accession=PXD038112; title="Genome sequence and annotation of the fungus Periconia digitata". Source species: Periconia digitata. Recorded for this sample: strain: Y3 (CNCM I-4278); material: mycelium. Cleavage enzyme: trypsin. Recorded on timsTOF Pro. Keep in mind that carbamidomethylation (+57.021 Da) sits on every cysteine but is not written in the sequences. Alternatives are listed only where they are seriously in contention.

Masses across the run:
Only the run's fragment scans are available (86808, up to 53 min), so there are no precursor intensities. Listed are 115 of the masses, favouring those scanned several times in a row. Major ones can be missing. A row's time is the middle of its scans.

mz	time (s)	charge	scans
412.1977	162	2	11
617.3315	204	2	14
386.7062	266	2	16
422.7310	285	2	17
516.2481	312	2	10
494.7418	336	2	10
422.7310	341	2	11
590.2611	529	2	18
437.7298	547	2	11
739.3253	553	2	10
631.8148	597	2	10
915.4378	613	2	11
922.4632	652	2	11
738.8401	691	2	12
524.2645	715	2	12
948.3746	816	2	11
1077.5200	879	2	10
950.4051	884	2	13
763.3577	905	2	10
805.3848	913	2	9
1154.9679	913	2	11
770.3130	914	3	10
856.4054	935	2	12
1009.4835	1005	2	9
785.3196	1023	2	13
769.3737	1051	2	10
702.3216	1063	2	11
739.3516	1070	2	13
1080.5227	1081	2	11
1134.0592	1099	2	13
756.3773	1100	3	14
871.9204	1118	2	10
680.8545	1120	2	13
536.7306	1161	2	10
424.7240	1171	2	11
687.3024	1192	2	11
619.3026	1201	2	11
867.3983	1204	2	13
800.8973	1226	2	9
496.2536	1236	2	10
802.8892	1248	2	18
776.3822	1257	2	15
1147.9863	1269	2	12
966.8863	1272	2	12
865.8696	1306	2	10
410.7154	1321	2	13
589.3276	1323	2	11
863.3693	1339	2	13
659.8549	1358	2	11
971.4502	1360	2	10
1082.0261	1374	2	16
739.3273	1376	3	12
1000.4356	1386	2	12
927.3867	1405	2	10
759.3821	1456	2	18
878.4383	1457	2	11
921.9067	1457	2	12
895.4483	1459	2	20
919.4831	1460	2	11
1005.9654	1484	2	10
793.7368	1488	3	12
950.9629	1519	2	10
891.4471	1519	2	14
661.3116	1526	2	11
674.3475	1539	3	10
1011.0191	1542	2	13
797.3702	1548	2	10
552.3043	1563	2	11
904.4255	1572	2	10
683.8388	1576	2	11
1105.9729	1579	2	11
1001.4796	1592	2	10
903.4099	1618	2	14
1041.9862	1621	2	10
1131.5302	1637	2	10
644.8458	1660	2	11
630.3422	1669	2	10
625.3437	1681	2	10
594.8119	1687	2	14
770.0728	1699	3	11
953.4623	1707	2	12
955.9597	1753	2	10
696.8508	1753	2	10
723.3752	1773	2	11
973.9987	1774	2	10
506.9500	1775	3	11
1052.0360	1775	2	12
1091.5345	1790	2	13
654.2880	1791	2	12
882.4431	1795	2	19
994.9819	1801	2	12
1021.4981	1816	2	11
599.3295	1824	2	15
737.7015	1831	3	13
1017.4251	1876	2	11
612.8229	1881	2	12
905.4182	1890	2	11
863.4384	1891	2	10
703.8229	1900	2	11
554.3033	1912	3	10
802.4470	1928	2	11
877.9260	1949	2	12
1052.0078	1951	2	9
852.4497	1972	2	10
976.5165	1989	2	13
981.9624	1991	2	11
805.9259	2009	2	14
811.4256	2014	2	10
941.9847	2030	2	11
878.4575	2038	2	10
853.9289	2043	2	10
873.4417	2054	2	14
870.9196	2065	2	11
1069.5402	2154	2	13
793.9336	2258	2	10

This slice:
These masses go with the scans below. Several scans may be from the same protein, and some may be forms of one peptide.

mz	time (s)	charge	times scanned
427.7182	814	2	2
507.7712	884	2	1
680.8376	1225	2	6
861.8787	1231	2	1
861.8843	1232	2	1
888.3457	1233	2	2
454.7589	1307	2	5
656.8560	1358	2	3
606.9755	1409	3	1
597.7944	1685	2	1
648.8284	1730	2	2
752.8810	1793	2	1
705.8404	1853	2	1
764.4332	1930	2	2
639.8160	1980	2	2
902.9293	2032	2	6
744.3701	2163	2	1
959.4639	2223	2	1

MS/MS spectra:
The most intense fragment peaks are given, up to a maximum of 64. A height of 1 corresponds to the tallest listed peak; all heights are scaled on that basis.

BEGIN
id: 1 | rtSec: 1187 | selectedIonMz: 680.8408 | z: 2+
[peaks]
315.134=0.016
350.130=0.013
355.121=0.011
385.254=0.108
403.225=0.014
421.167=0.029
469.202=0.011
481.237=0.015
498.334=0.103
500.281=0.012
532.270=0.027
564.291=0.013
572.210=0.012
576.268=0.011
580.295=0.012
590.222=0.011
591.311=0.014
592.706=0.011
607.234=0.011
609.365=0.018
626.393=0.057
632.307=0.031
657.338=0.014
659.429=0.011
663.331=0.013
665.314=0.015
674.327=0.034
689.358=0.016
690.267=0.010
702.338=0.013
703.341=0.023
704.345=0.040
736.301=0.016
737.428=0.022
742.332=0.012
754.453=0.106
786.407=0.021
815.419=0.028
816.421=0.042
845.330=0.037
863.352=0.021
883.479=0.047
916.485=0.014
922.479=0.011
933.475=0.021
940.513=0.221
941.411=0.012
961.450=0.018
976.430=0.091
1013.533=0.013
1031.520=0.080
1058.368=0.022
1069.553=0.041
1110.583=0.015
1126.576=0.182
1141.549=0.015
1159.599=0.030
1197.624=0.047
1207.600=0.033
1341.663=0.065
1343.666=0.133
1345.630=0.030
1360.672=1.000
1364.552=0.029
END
Assigned peaks: 385.25 [y3]; 498.33 [y4]; 626.39 [y5]; 754.45 [y6]; 883.48 [y7]; 940.51 [y8]; 1069.55 [y9]; 1126.58 [y10]; 1197.62 [y11]; 421.17 [b4]; 607.23 [b6]; 863.35 [b8]; 976.43 [b9]; 609.37 [y5-NH3]; 737.43 [y6-NH3]; 845.33 [b8-H2O]; 1360.67 [precursor]
Proposed sequence: YAGEGEQQLPLR [99%]

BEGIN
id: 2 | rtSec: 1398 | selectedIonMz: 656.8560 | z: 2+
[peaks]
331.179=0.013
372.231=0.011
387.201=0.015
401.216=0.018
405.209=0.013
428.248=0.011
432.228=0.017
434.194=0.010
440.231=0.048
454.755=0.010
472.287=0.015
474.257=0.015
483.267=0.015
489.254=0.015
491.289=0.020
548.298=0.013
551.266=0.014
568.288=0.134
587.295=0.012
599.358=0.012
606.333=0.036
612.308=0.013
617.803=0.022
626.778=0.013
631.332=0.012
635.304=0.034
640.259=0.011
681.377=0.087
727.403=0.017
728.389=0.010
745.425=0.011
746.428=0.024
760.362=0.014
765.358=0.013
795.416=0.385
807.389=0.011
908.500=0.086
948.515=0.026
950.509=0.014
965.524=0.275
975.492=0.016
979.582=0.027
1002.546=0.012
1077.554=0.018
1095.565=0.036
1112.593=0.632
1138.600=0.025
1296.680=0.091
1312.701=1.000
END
Assigned peaks: 440.23 [y3]; 568.29 [y4]; 681.38 [y5]; 795.42 [y6]; 908.50 [y7]; 454.76 [y7(2+)]; 965.52 [y8]; 483.27 [y8(2+)]; 1112.59 [y9]; 606.33 [y10(2+)]; 405.21 [b4]; 745.43 [b7]; 1138.60 [b10]; 551.27 [y4-NH3]; 948.52 [y8-NH3]; 1095.57 [y9-NH3]; 387.20 [b4-H2O]; 727.40 [b7-H2O]; 728.39 [b7-NH3]; 1312.70 [precursor]
Proposed sequence: TVFGINLQQHR [99%]

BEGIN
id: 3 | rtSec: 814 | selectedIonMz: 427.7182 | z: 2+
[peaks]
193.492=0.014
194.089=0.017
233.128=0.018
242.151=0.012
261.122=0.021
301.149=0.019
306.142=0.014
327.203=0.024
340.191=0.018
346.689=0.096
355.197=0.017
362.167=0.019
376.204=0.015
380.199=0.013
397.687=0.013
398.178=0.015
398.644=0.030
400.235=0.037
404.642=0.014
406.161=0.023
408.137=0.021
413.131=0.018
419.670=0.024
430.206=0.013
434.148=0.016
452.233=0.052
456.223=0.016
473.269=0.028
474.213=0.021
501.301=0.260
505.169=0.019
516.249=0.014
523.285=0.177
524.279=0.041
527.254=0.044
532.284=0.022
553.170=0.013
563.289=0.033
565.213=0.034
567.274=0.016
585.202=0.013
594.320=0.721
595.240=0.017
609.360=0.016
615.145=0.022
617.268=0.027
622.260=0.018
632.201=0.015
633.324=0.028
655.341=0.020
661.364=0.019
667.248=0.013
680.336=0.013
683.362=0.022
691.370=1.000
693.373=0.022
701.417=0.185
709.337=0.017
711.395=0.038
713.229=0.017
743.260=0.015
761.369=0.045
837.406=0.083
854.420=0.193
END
Assigned peaks: 523.29 [y5]; 594.32 [y6]; 691.37 [y7]; 261.12 [b2]; 456.22 [b5-H2O]; 233.13 [a2]; 301.15 [int(AAAS)]; 306.14 [int(ASF)]
Proposed sequence: YPAAASFK [60%]; other [40%]

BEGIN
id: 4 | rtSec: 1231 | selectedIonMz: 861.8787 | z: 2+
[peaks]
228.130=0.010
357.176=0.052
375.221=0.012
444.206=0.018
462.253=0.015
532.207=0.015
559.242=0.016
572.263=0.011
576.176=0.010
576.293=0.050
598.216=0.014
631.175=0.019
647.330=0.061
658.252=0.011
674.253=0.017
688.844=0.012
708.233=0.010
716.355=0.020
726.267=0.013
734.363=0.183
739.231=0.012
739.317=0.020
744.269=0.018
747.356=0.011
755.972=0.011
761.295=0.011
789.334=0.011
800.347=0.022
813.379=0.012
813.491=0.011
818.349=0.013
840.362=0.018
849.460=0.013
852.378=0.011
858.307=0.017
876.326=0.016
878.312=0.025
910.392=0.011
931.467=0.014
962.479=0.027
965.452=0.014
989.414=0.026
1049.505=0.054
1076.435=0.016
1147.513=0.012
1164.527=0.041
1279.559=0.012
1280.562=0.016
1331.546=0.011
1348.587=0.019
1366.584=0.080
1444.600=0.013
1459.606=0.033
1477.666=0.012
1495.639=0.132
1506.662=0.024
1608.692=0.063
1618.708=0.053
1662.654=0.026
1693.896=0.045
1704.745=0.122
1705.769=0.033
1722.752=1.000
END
Assigned peaks: 375.22 [y3]; 462.25 [y4]; 576.29 [y5]; 647.33 [y6]; 734.36 [y7]; 962.48 [y9]; 1049.51 [y10]; 1164.53 [y11]; 1279.56 [y12]; 1366.58 [y13]; 1495.64 [y14]; 1608.69 [y15]; 228.13 [b2]; 357.18 [b3]; 444.21 [b4]; 559.24 [b5]; 674.25 [b6]; 761.30 [b7]; 876.33 [b8]; 989.41 [b9]; 1076.44 [b10]; 716.36 [y7-H2O]; 1147.51 [y11-NH3]; 1348.59 [y13-H2O]; 739.32 [y14-H2O(2+)]; 744.27 [b7-NH3]; 858.31 [b8-H2O]; 1331.55 [b13-NH3]; 1444.60 [b14-NH3]; 1722.75 [precursor]; 1280.56 [y12 M+1]
Proposed sequence: NIESDDSDLSANSIDK [99%]

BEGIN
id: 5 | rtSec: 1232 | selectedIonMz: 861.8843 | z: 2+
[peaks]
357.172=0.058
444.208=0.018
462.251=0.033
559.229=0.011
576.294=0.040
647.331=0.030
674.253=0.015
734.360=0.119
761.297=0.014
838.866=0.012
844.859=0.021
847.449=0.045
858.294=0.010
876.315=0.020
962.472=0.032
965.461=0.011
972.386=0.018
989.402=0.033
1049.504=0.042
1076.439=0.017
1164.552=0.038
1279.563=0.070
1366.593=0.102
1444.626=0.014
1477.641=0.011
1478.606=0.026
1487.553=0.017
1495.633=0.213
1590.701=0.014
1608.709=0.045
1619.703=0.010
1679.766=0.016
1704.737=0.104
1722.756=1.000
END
The same precursor as scan 4 and at about the same time. Shared peaks include that scan's y7, y9, y10, y11, y12, y13, y14 and y15.
Assigned peaks: 462.25 [y4]; 576.29 [y5]; 647.33 [y6]; 734.36 [y7]; 847.45 [y8]; 962.47 [y9]; 1049.50 [y10]; 1164.55 [y11]; 1279.56 [y12]; 1366.59 [y13]; 1495.63 [y14]; 1608.71 [y15]; 357.17 [b3]; 444.21 [b4]; 559.23 [b5]; 674.25 [b6]; 761.30 [b7]; 876.32 [b8]; 989.40 [b9]; 1076.44 [b10]; 1477.64 [y14-H2O]; 1478.61 [y14-NH3]; 1590.70 [y15-H2O]; 858.29 [b8-H2O]; 972.39 [b9-NH3]; 1444.63 [b14-NH3]; 1722.76 [precursor]
Proposed sequence: NIESDDSDLSANSIDK [99%]

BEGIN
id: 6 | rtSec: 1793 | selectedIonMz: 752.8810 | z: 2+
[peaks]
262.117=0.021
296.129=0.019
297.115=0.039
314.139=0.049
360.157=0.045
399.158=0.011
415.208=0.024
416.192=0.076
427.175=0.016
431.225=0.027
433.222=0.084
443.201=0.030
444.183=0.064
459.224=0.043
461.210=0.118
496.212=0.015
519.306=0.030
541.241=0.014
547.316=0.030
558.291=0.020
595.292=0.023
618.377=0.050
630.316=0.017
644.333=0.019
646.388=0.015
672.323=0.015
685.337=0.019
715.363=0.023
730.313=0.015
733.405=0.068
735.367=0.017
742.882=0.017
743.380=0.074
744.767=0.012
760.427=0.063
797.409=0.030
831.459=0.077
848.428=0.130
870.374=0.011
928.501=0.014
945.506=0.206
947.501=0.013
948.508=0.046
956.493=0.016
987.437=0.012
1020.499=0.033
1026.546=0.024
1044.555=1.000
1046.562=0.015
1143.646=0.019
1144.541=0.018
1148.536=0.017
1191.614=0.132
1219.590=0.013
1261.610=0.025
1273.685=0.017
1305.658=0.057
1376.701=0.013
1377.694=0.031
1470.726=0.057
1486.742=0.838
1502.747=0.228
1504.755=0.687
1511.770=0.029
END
Assigned peaks: 519.31 [y5]; 618.38 [y6]; 733.41 [y7]; 848.43 [y8]; 947.50 [y9]; 1044.56 [y10]; 1191.61 [y11]; 1305.66 [y12]; 1376.70 [y13]; 314.14 [b3]; 461.21 [b4]; 1026.55 [y10-H2O]; 644.33 [y12-H2O(2+)]; 296.13 [b3-H2O]; 297.12 [b3-NH3]; 443.20 [b4-H2O]; 444.18 [b4-NH3]; 541.24 [b5-NH3]; 1504.76 [precursor]
Proposed sequence: QANFPVDDVSAITK [99%]

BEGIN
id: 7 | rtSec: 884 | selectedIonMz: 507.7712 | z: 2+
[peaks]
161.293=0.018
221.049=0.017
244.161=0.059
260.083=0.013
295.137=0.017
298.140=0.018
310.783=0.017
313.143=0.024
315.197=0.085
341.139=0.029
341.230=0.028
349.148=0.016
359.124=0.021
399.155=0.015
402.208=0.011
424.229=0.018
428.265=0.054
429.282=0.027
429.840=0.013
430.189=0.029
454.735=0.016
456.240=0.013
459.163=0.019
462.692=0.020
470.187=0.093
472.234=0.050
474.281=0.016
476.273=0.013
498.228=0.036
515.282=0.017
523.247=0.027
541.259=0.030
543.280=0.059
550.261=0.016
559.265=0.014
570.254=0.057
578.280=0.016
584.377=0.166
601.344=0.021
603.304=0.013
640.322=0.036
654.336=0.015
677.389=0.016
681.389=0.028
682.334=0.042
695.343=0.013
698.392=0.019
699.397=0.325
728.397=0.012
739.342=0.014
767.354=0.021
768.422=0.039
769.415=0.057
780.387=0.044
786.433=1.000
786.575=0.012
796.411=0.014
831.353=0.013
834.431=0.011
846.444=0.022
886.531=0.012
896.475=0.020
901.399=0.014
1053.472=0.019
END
Assigned peaks: 244.16 [y2]; 315.20 [y3]; 584.38 [y6]; 699.40 [y7]; 786.43 [y8]; 681.39 [y7-H2O]; 768.42 [y8-H2O]; 769.42 [y8-NH3]; 298.14 [b3-H2O]; 470.19 [b5-H2O]; 682.33 [b7-H2O]; 260.08 [int(SDG)]
Proposed sequence: EVSDGVIAPK [99%]

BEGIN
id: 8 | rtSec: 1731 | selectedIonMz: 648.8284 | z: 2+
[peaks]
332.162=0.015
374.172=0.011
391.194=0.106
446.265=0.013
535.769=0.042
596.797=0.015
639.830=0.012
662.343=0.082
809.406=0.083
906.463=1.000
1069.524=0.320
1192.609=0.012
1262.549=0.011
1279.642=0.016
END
Assigned peaks: 446.27 [y4]; 662.34 [y6]; 809.41 [y7]; 906.46 [y8]; 1069.52 [y9]; 391.19 [b3]; 374.17 [b3-NH3]; 639.83 [precursor-H2O(2+)]
Proposed sequence: NLYPFSETVAR [99%]

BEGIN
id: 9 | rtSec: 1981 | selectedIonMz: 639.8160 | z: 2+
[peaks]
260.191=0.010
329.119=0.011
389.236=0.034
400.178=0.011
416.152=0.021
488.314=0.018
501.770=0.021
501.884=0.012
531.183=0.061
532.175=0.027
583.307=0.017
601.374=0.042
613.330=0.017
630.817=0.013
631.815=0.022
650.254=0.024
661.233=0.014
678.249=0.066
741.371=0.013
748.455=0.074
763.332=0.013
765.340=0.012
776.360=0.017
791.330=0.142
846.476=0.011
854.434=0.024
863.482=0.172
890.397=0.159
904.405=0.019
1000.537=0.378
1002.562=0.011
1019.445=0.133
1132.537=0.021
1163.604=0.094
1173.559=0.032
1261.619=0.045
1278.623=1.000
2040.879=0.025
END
Assigned peaks: 260.19 [y2]; 389.24 [y3]; 488.31 [y4]; 748.46 [y6]; 863.48 [y7]; 1000.54 [y8]; 1163.60 [y9]; 416.15 [b3]; 531.18 [b4]; 678.25 [b5]; 791.33 [b6]; 890.40 [b7]; 1019.45 [b8]; 1132.54 [b9]; 650.25 [a5]; 763.33 [a6]; 630.82 [precursor-H2O(2+)]; 1278.62 [precursor]
Proposed sequence: DYHDFLVELK [99%]

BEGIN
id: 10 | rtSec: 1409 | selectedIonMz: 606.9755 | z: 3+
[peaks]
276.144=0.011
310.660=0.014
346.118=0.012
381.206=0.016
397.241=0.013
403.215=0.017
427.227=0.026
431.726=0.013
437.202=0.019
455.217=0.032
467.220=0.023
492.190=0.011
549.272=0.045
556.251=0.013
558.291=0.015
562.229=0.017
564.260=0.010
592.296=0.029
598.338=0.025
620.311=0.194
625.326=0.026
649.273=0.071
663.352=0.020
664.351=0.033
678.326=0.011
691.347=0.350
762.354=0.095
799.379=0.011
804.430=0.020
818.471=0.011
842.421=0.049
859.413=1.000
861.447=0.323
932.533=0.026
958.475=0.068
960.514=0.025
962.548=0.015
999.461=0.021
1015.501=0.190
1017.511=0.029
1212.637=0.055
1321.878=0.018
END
Assigned peaks: 649.27 [y5]; 762.35 [y6]; 859.41 [y7]; 958.48 [y8]; 1015.50 [y9]; 664.35 [y13(2+)]; 549.27 [b6]; 620.31 [b7]; 310.66 [b7(2+)]; 691.35 [b8]; 804.43 [b9]; 861.45 [b10]; 960.51 [b11]; 403.22 [b4-H2O]; 663.35 [a8]; 397.24 [int(VPLS)]
Proposed sequence: HVSPAGAAIGVPLSEEER [99%]

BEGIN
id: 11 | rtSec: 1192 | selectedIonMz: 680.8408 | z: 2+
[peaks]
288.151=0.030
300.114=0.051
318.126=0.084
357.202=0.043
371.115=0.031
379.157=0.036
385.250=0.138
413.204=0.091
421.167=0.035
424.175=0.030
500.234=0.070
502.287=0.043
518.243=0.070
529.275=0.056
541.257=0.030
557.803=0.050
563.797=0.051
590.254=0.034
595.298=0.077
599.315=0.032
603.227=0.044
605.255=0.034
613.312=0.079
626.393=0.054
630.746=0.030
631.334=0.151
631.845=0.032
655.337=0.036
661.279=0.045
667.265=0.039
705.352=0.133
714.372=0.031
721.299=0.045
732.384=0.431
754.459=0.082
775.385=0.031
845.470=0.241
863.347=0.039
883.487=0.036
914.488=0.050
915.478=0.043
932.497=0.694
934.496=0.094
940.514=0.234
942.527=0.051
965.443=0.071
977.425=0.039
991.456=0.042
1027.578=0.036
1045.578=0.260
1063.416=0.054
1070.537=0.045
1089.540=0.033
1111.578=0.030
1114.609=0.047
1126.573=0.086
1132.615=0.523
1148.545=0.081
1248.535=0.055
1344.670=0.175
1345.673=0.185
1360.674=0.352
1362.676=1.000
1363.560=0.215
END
Same precursor as scan 1 and at about the same time. Recurring here: scan 1's b4, b8, y3, y5, y6, y7, y8 and y10.
Assigned peaks: 385.25 [y3]; 626.39 [y5]; 754.46 [y6]; 883.49 [y7]; 940.51 [y8]; 1126.57 [y10]; 563.80 [y10(2+)]; 599.32 [y11(2+)]; 421.17 [b4]; 863.35 [b8]; 1360.67 [precursor]
Proposed sequence: YAGEGEQQLPLR [90%]

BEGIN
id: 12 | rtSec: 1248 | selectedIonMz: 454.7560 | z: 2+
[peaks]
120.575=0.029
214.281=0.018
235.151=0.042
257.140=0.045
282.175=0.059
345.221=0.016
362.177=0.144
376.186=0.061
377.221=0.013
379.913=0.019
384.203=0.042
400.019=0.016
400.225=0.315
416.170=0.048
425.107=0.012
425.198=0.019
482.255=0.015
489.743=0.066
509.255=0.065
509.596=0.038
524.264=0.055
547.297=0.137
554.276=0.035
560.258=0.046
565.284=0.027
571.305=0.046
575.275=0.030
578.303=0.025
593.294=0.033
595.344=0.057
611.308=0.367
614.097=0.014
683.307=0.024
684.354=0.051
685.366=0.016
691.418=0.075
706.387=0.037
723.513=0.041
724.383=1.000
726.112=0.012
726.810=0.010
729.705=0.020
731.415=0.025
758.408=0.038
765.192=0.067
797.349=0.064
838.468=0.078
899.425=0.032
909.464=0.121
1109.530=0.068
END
Assigned peaks: 425.20 [y3]; 524.26 [y4]; 611.31 [y5]; 724.38 [y6]; 593.29 [y5-H2O]; 706.39 [y6-H2O]
Proposed sequence: AILSVYDK [95%]

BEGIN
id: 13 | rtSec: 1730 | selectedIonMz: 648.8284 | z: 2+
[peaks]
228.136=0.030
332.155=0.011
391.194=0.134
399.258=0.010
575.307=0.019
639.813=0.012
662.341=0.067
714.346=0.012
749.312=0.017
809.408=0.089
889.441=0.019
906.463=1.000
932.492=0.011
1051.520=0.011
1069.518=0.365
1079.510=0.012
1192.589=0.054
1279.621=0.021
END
The same precursor as scan 8 and at about the same time. The peaks in common include scan 8's b3, y6, y7, y8 and y9.
Assigned peaks: 575.31 [y5]; 662.34 [y6]; 809.41 [y7]; 906.46 [y8]; 1069.52 [y9]; 228.14 [b2]; 391.19 [b3]; 1051.52 [b9]; 889.44 [y8-NH3]; 639.81 [precursor-H2O(2+)]; 332.16 [int(PFS)]
Proposed sequence: NLYPFSETVAR [99%]

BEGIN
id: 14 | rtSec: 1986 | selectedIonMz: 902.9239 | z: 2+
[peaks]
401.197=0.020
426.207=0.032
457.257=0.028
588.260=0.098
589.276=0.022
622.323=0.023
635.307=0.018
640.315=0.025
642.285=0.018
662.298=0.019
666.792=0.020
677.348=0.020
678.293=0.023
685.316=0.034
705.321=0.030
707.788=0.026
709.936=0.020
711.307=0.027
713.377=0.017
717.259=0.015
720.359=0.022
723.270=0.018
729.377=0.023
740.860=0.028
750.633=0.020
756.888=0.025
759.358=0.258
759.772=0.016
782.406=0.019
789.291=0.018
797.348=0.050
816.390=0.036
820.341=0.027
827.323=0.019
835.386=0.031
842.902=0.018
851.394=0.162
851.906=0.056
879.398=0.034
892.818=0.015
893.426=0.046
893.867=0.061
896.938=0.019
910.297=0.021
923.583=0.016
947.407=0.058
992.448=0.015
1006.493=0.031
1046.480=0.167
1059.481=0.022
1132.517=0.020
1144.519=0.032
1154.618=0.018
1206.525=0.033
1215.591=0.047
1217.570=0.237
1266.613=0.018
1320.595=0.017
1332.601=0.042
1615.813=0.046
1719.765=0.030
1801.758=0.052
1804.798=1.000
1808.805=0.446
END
Assigned peaks: 662.30 [y6]; 759.36 [y7]; 1217.57 [y11]; 1332.60 [y12]; 666.79 [y12(2+)]; 588.26 [b5]; 685.32 [b6]; 947.41 [b8]; 1046.48 [b9]
Proposed sequence: VLEMDPDFVPGAEETR [75%]; other [25%]

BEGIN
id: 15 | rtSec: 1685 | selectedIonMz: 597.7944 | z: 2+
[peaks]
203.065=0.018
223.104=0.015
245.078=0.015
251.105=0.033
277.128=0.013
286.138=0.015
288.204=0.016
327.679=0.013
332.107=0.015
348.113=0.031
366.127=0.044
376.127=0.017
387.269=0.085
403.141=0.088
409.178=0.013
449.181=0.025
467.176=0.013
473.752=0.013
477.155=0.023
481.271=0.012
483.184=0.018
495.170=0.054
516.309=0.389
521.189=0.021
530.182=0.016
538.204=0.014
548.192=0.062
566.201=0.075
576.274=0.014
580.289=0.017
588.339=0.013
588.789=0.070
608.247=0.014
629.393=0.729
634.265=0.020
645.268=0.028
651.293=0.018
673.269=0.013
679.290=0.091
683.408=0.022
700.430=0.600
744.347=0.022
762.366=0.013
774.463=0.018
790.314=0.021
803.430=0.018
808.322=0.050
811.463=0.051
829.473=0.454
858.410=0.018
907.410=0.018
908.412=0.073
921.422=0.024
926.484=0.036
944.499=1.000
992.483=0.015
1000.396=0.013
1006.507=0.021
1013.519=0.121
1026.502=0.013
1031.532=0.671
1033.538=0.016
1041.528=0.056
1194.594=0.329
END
Assigned peaks: 288.20 [y2]; 387.27 [y3]; 516.31 [y4]; 629.39 [y5]; 700.43 [y6]; 829.47 [y7]; 944.50 [y8]; 1031.53 [y9]; 251.11 [b2]; 366.13 [b3]; 495.17 [b4]; 566.20 [b5]; 679.29 [b6]; 808.32 [b7]; 683.41 [y6-NH3]; 811.46 [y7-H2O]; 926.48 [y8-H2O]; 1013.52 [y9-H2O]; 348.11 [b3-H2O]; 477.16 [b4-H2O]; 548.19 [b5-H2O]; 790.31 [b7-H2O]; 223.10 [a2]; 467.18 [a4]; 651.29 [a6]; 588.79 [precursor-H2O(2+)]; 1194.59 [precursor]; 203.07 [int(SD)]; 332.11 [int(SDE)]; 403.14 [int(SDEA)]
Proposed sequence: YSDEALEVLR [99%]

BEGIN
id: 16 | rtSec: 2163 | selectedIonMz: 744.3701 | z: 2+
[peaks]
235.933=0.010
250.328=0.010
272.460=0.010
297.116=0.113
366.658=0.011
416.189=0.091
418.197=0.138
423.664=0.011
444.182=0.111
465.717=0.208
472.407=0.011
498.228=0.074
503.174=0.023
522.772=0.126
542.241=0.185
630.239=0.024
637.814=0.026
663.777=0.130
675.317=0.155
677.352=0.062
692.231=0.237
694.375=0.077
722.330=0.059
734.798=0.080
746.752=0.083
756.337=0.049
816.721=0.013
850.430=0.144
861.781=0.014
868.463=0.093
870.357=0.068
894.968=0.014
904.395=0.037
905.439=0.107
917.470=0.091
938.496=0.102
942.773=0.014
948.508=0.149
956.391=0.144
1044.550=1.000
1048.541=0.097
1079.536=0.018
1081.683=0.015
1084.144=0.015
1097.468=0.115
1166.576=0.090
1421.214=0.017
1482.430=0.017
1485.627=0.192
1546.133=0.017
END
Relative to scan 6, this peptide measures about 17.02 Da lighter. The peaks in common include scan 6's y10. Moved by the same mass: scan 6's b3 to 297.12, b4 to 444.18.
Assigned peaks: 1044.55 [y10]; 522.77 [y10(2+)]; 297.12 [b3]; 444.18 [b4]; 870.36 [b8]; 416.19 [a4]
Proposed sequence: (pyro)-QANFPVDDVSAITK [60%]; other [40%]

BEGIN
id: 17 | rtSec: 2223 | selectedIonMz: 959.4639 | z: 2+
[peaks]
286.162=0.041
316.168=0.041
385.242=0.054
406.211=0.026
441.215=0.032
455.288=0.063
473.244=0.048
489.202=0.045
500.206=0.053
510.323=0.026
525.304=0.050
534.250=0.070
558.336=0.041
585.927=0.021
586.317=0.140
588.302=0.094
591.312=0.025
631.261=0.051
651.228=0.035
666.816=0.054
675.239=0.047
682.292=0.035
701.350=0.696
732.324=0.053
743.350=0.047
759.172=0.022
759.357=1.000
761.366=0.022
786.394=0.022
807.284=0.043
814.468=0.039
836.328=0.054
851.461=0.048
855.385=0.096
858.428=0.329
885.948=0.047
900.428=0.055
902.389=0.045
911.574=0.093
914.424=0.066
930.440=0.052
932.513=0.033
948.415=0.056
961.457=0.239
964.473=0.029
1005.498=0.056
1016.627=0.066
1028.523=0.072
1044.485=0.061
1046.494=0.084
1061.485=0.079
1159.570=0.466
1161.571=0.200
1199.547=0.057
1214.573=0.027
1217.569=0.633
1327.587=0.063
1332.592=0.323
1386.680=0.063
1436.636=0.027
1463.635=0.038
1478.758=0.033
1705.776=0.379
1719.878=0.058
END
Assigned peaks: 534.25 [y4]; 759.36 [y7]; 858.43 [y8]; 1005.50 [y9]; 1217.57 [y11]; 1332.59 [y12]; 666.82 [y12(2+)]; 1463.64 [y13]; 732.32 [y13(2+)]; 1705.78 [y15]; 455.29 [b4]; 586.32 [b5]; 701.35 [b6]; 1159.57 [b10]; 1199.55 [y11-H2O]; 473.24 [int(VLEM)]; 489.20 [int(LEMD)]
Proposed sequence: LVLEMDPDFVPGAEETR [99%]

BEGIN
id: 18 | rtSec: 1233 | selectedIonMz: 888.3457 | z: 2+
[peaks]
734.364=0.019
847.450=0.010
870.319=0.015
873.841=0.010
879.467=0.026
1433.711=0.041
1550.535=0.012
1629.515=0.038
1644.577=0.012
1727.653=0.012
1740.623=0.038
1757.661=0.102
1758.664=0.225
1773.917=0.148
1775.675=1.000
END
Assigned peaks: 734.36 [y7]; 847.45 [y8]; 1644.58 [y15-NH3]; 1775.68 [precursor]
Proposed sequence: NIESDDSDLSANSIDK and an iron(III) ion in place of three protons (+52.911 Da), position not fixed by the fragments [40%]; other [60%]

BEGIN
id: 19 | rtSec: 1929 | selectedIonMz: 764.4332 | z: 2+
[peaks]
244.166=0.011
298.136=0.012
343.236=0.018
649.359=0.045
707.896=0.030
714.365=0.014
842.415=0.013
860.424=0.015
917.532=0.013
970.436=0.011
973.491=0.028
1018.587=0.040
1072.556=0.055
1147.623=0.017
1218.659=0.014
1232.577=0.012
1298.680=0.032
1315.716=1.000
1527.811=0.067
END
Assigned peaks: 244.17 [y2]; 343.24 [y3]; 917.53 [y8]; 1018.59 [y9]; 1147.62 [y10]; 1218.66 [y11]; 1315.72 [y12]; 707.90 [y13(2+)]; 973.49 [b9]; 1072.56 [b10]; 1298.68 [y12-NH3]; 649.36 [y12-H2O(2+)]; 298.14 [int(PAE)]
Proposed sequence: IVPAETFNTVIVPK [99%]

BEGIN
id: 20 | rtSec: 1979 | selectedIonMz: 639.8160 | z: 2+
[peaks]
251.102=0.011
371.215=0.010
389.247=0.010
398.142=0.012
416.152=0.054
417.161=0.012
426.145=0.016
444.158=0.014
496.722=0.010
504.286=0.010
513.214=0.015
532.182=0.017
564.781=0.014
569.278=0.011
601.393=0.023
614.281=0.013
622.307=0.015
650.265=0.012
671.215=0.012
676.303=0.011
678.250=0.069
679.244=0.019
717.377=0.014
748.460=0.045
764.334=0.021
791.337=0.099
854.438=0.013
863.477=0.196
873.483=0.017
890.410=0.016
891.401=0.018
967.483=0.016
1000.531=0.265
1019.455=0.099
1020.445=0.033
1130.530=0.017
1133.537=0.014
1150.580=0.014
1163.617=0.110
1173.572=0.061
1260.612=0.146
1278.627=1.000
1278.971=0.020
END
The same precursor as scan 9 and at about the same time. Shared peaks include scan 9's b5, b6, b7, b8, y6, y7, y8 and y9.
Assigned peaks: 389.25 [y3]; 601.39 [y5]; 748.46 [y6]; 863.48 [y7]; 1000.53 [y8]; 1163.62 [y9]; 416.15 [b3]; 678.25 [b5]; 791.34 [b6]; 890.41 [b7]; 1019.46 [b8]; 398.14 [b3-H2O]; 251.10 [a2]
Proposed sequence: DYHDFLVELK [99%]

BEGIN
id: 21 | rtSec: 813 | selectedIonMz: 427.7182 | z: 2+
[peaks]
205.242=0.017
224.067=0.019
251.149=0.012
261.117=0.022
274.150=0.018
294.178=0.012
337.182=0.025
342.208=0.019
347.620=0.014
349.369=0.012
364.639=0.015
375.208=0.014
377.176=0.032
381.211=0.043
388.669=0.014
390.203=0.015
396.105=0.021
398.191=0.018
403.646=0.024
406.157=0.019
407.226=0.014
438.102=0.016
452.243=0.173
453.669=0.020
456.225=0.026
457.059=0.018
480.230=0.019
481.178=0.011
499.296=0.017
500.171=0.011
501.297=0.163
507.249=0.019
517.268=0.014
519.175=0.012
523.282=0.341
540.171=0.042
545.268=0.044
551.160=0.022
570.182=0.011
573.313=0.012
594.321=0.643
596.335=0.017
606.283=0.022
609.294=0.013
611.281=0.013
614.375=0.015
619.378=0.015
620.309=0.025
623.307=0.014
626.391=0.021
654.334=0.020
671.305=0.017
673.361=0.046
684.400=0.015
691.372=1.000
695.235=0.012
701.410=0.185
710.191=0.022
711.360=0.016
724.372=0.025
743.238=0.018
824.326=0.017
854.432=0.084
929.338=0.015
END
Assigned peaks: 294.18 [y2]; 381.21 [y3]; 452.24 [y4]; 523.28 [y5]; 594.32 [y6]; 691.37 [y7]; 261.12 [b2]; 673.36 [y7-H2O]; 337.18 [y7-H2O(2+)]; 456.23 [b5-H2O]; 854.43 [precursor]; 377.18 [int(AASF)]; 545.27 [int(PAAASF)]
Proposed sequence: YPAAASFK [99%]

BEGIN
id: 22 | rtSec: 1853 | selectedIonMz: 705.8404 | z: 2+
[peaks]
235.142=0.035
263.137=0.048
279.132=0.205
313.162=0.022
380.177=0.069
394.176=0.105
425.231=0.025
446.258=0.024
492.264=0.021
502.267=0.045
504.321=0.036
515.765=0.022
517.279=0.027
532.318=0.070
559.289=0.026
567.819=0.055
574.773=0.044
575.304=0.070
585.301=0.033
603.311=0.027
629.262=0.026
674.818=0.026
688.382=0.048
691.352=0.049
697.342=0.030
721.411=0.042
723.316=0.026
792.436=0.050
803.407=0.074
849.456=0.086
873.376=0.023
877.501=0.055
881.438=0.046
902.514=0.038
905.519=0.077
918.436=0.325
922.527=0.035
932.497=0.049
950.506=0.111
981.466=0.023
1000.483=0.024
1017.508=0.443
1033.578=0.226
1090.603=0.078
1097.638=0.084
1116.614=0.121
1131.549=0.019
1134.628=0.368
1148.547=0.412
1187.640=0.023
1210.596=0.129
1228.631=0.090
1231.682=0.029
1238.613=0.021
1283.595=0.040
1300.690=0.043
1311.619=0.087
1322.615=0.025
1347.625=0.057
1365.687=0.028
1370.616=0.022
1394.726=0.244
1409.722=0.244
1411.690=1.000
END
Assigned peaks: 446.26 [y4]; 575.30 [y5]; 688.38 [y6]; 803.41 [y7]; 918.44 [y8]; 1017.51 [y9]; 1148.55 [y10]; 574.77 [y10(2+)]; 1311.62 [y11]; 263.14 [b2]; 394.18 [b3]; 1000.48 [y9-NH3]; 235.14 [a2]; 697.34 [precursor-NH3(2+)]
Proposed sequence: VYMVDDIEGIEK [99%]

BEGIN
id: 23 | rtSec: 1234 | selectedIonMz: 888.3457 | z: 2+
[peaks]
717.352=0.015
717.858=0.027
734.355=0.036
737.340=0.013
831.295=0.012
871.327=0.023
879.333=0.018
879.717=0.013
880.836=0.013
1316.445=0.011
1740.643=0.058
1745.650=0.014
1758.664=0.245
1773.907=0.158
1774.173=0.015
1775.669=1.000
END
Assigned peaks: 734.36 [y7]; 717.35 [y7-NH3]; 879.33 [precursor-H2O(2+)]; 1775.67 [precursor]
Proposed sequence: NIESDDSDLSANSIDK with an iron(III) ion in place of three protons (+52.911 Da); the site is not settled [40%]; other [60%]

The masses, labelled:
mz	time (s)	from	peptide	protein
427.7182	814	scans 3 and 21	YPAAASFK	MGS-like domain-containing protein (A0A9W4U7X1)
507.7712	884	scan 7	EVSDGVIAPK	MGS-like domain-containing protein (A0A9W4U7X1)
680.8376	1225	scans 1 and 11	YAGEGEQQLPLR	MGS-like domain-containing protein (A0A9W4U7X1)
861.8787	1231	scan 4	NIESDDSDLSANSIDK	MGS-like domain-containing protein (A0A9W4U7X1)
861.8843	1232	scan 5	NIESDDSDLSANSIDK	MGS-like domain-containing protein (A0A9W4U7X1)
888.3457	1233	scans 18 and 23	NIESDDSDLSANSIDK with an iron(III) ion in place of three protons (+52.911 Da); the site is not settled (only a guess)	MGS-like domain-containing protein (A0A9W4U7X1), if the peptide is right
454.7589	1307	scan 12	AILSVYDK	MGS-like domain-containing protein (A0A9W4U7X1)
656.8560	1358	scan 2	TVFGINLQQHR	MGS-like domain-containing protein (A0A9W4U7X1)
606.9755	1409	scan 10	HVSPAGAAIGVPLSEEER	MGS-like domain-containing protein (A0A9W4U7X1)
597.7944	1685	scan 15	YSDEALEVLR	MGS-like domain-containing protein (A0A9W4U7X1)
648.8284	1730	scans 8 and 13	NLYPFSETVAR	MGS-like domain-containing protein (A0A9W4U7X1)
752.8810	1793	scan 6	QANFPVDDVSAITK	MGS-like domain-containing protein (A0A9W4U7X1)
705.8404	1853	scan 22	VYMVDDIEGIEK	MGS-like domain-containing protein (A0A9W4U7X1)
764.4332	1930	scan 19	IVPAETFNTVIVPK	MGS-like domain-containing protein (A0A9W4U7X1)
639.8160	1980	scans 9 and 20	DYHDFLVELK	MGS-like domain-containing protein (A0A9W4U7X1)
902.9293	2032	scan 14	VLEMDPDFVPGAEETR (uncertain)	MGS-like domain-containing protein (A0A9W4U7X1), if the peptide is right
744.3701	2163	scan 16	(pyro)-QANFPVDDVSAITK (uncertain)	MGS-like domain-containing protein (A0A9W4U7X1), if the peptide is right
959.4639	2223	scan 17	LVLEMDPDFVPGAEETR	MGS-like domain-containing protein (A0A9W4U7X1)

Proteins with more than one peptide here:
- Scans 1, 2, 4, 5, 6, 7, 8, 9, 10, 11, 12, 13, 15, 17, 19, 20, 21 and 22: 14 peptides of MGS-like domain-containing protein (PDIGIT_LOCUS3977, A0A9W4U7X1). These scans cover residues 7-14, 43-56, 80-95, 102-112, 150-159, 195-206, 258-283, 285-296, 336-355, 363-390 and 395-408 of its 598 residues. Scans 3, 14, 16, 18 and 23 may belong here too.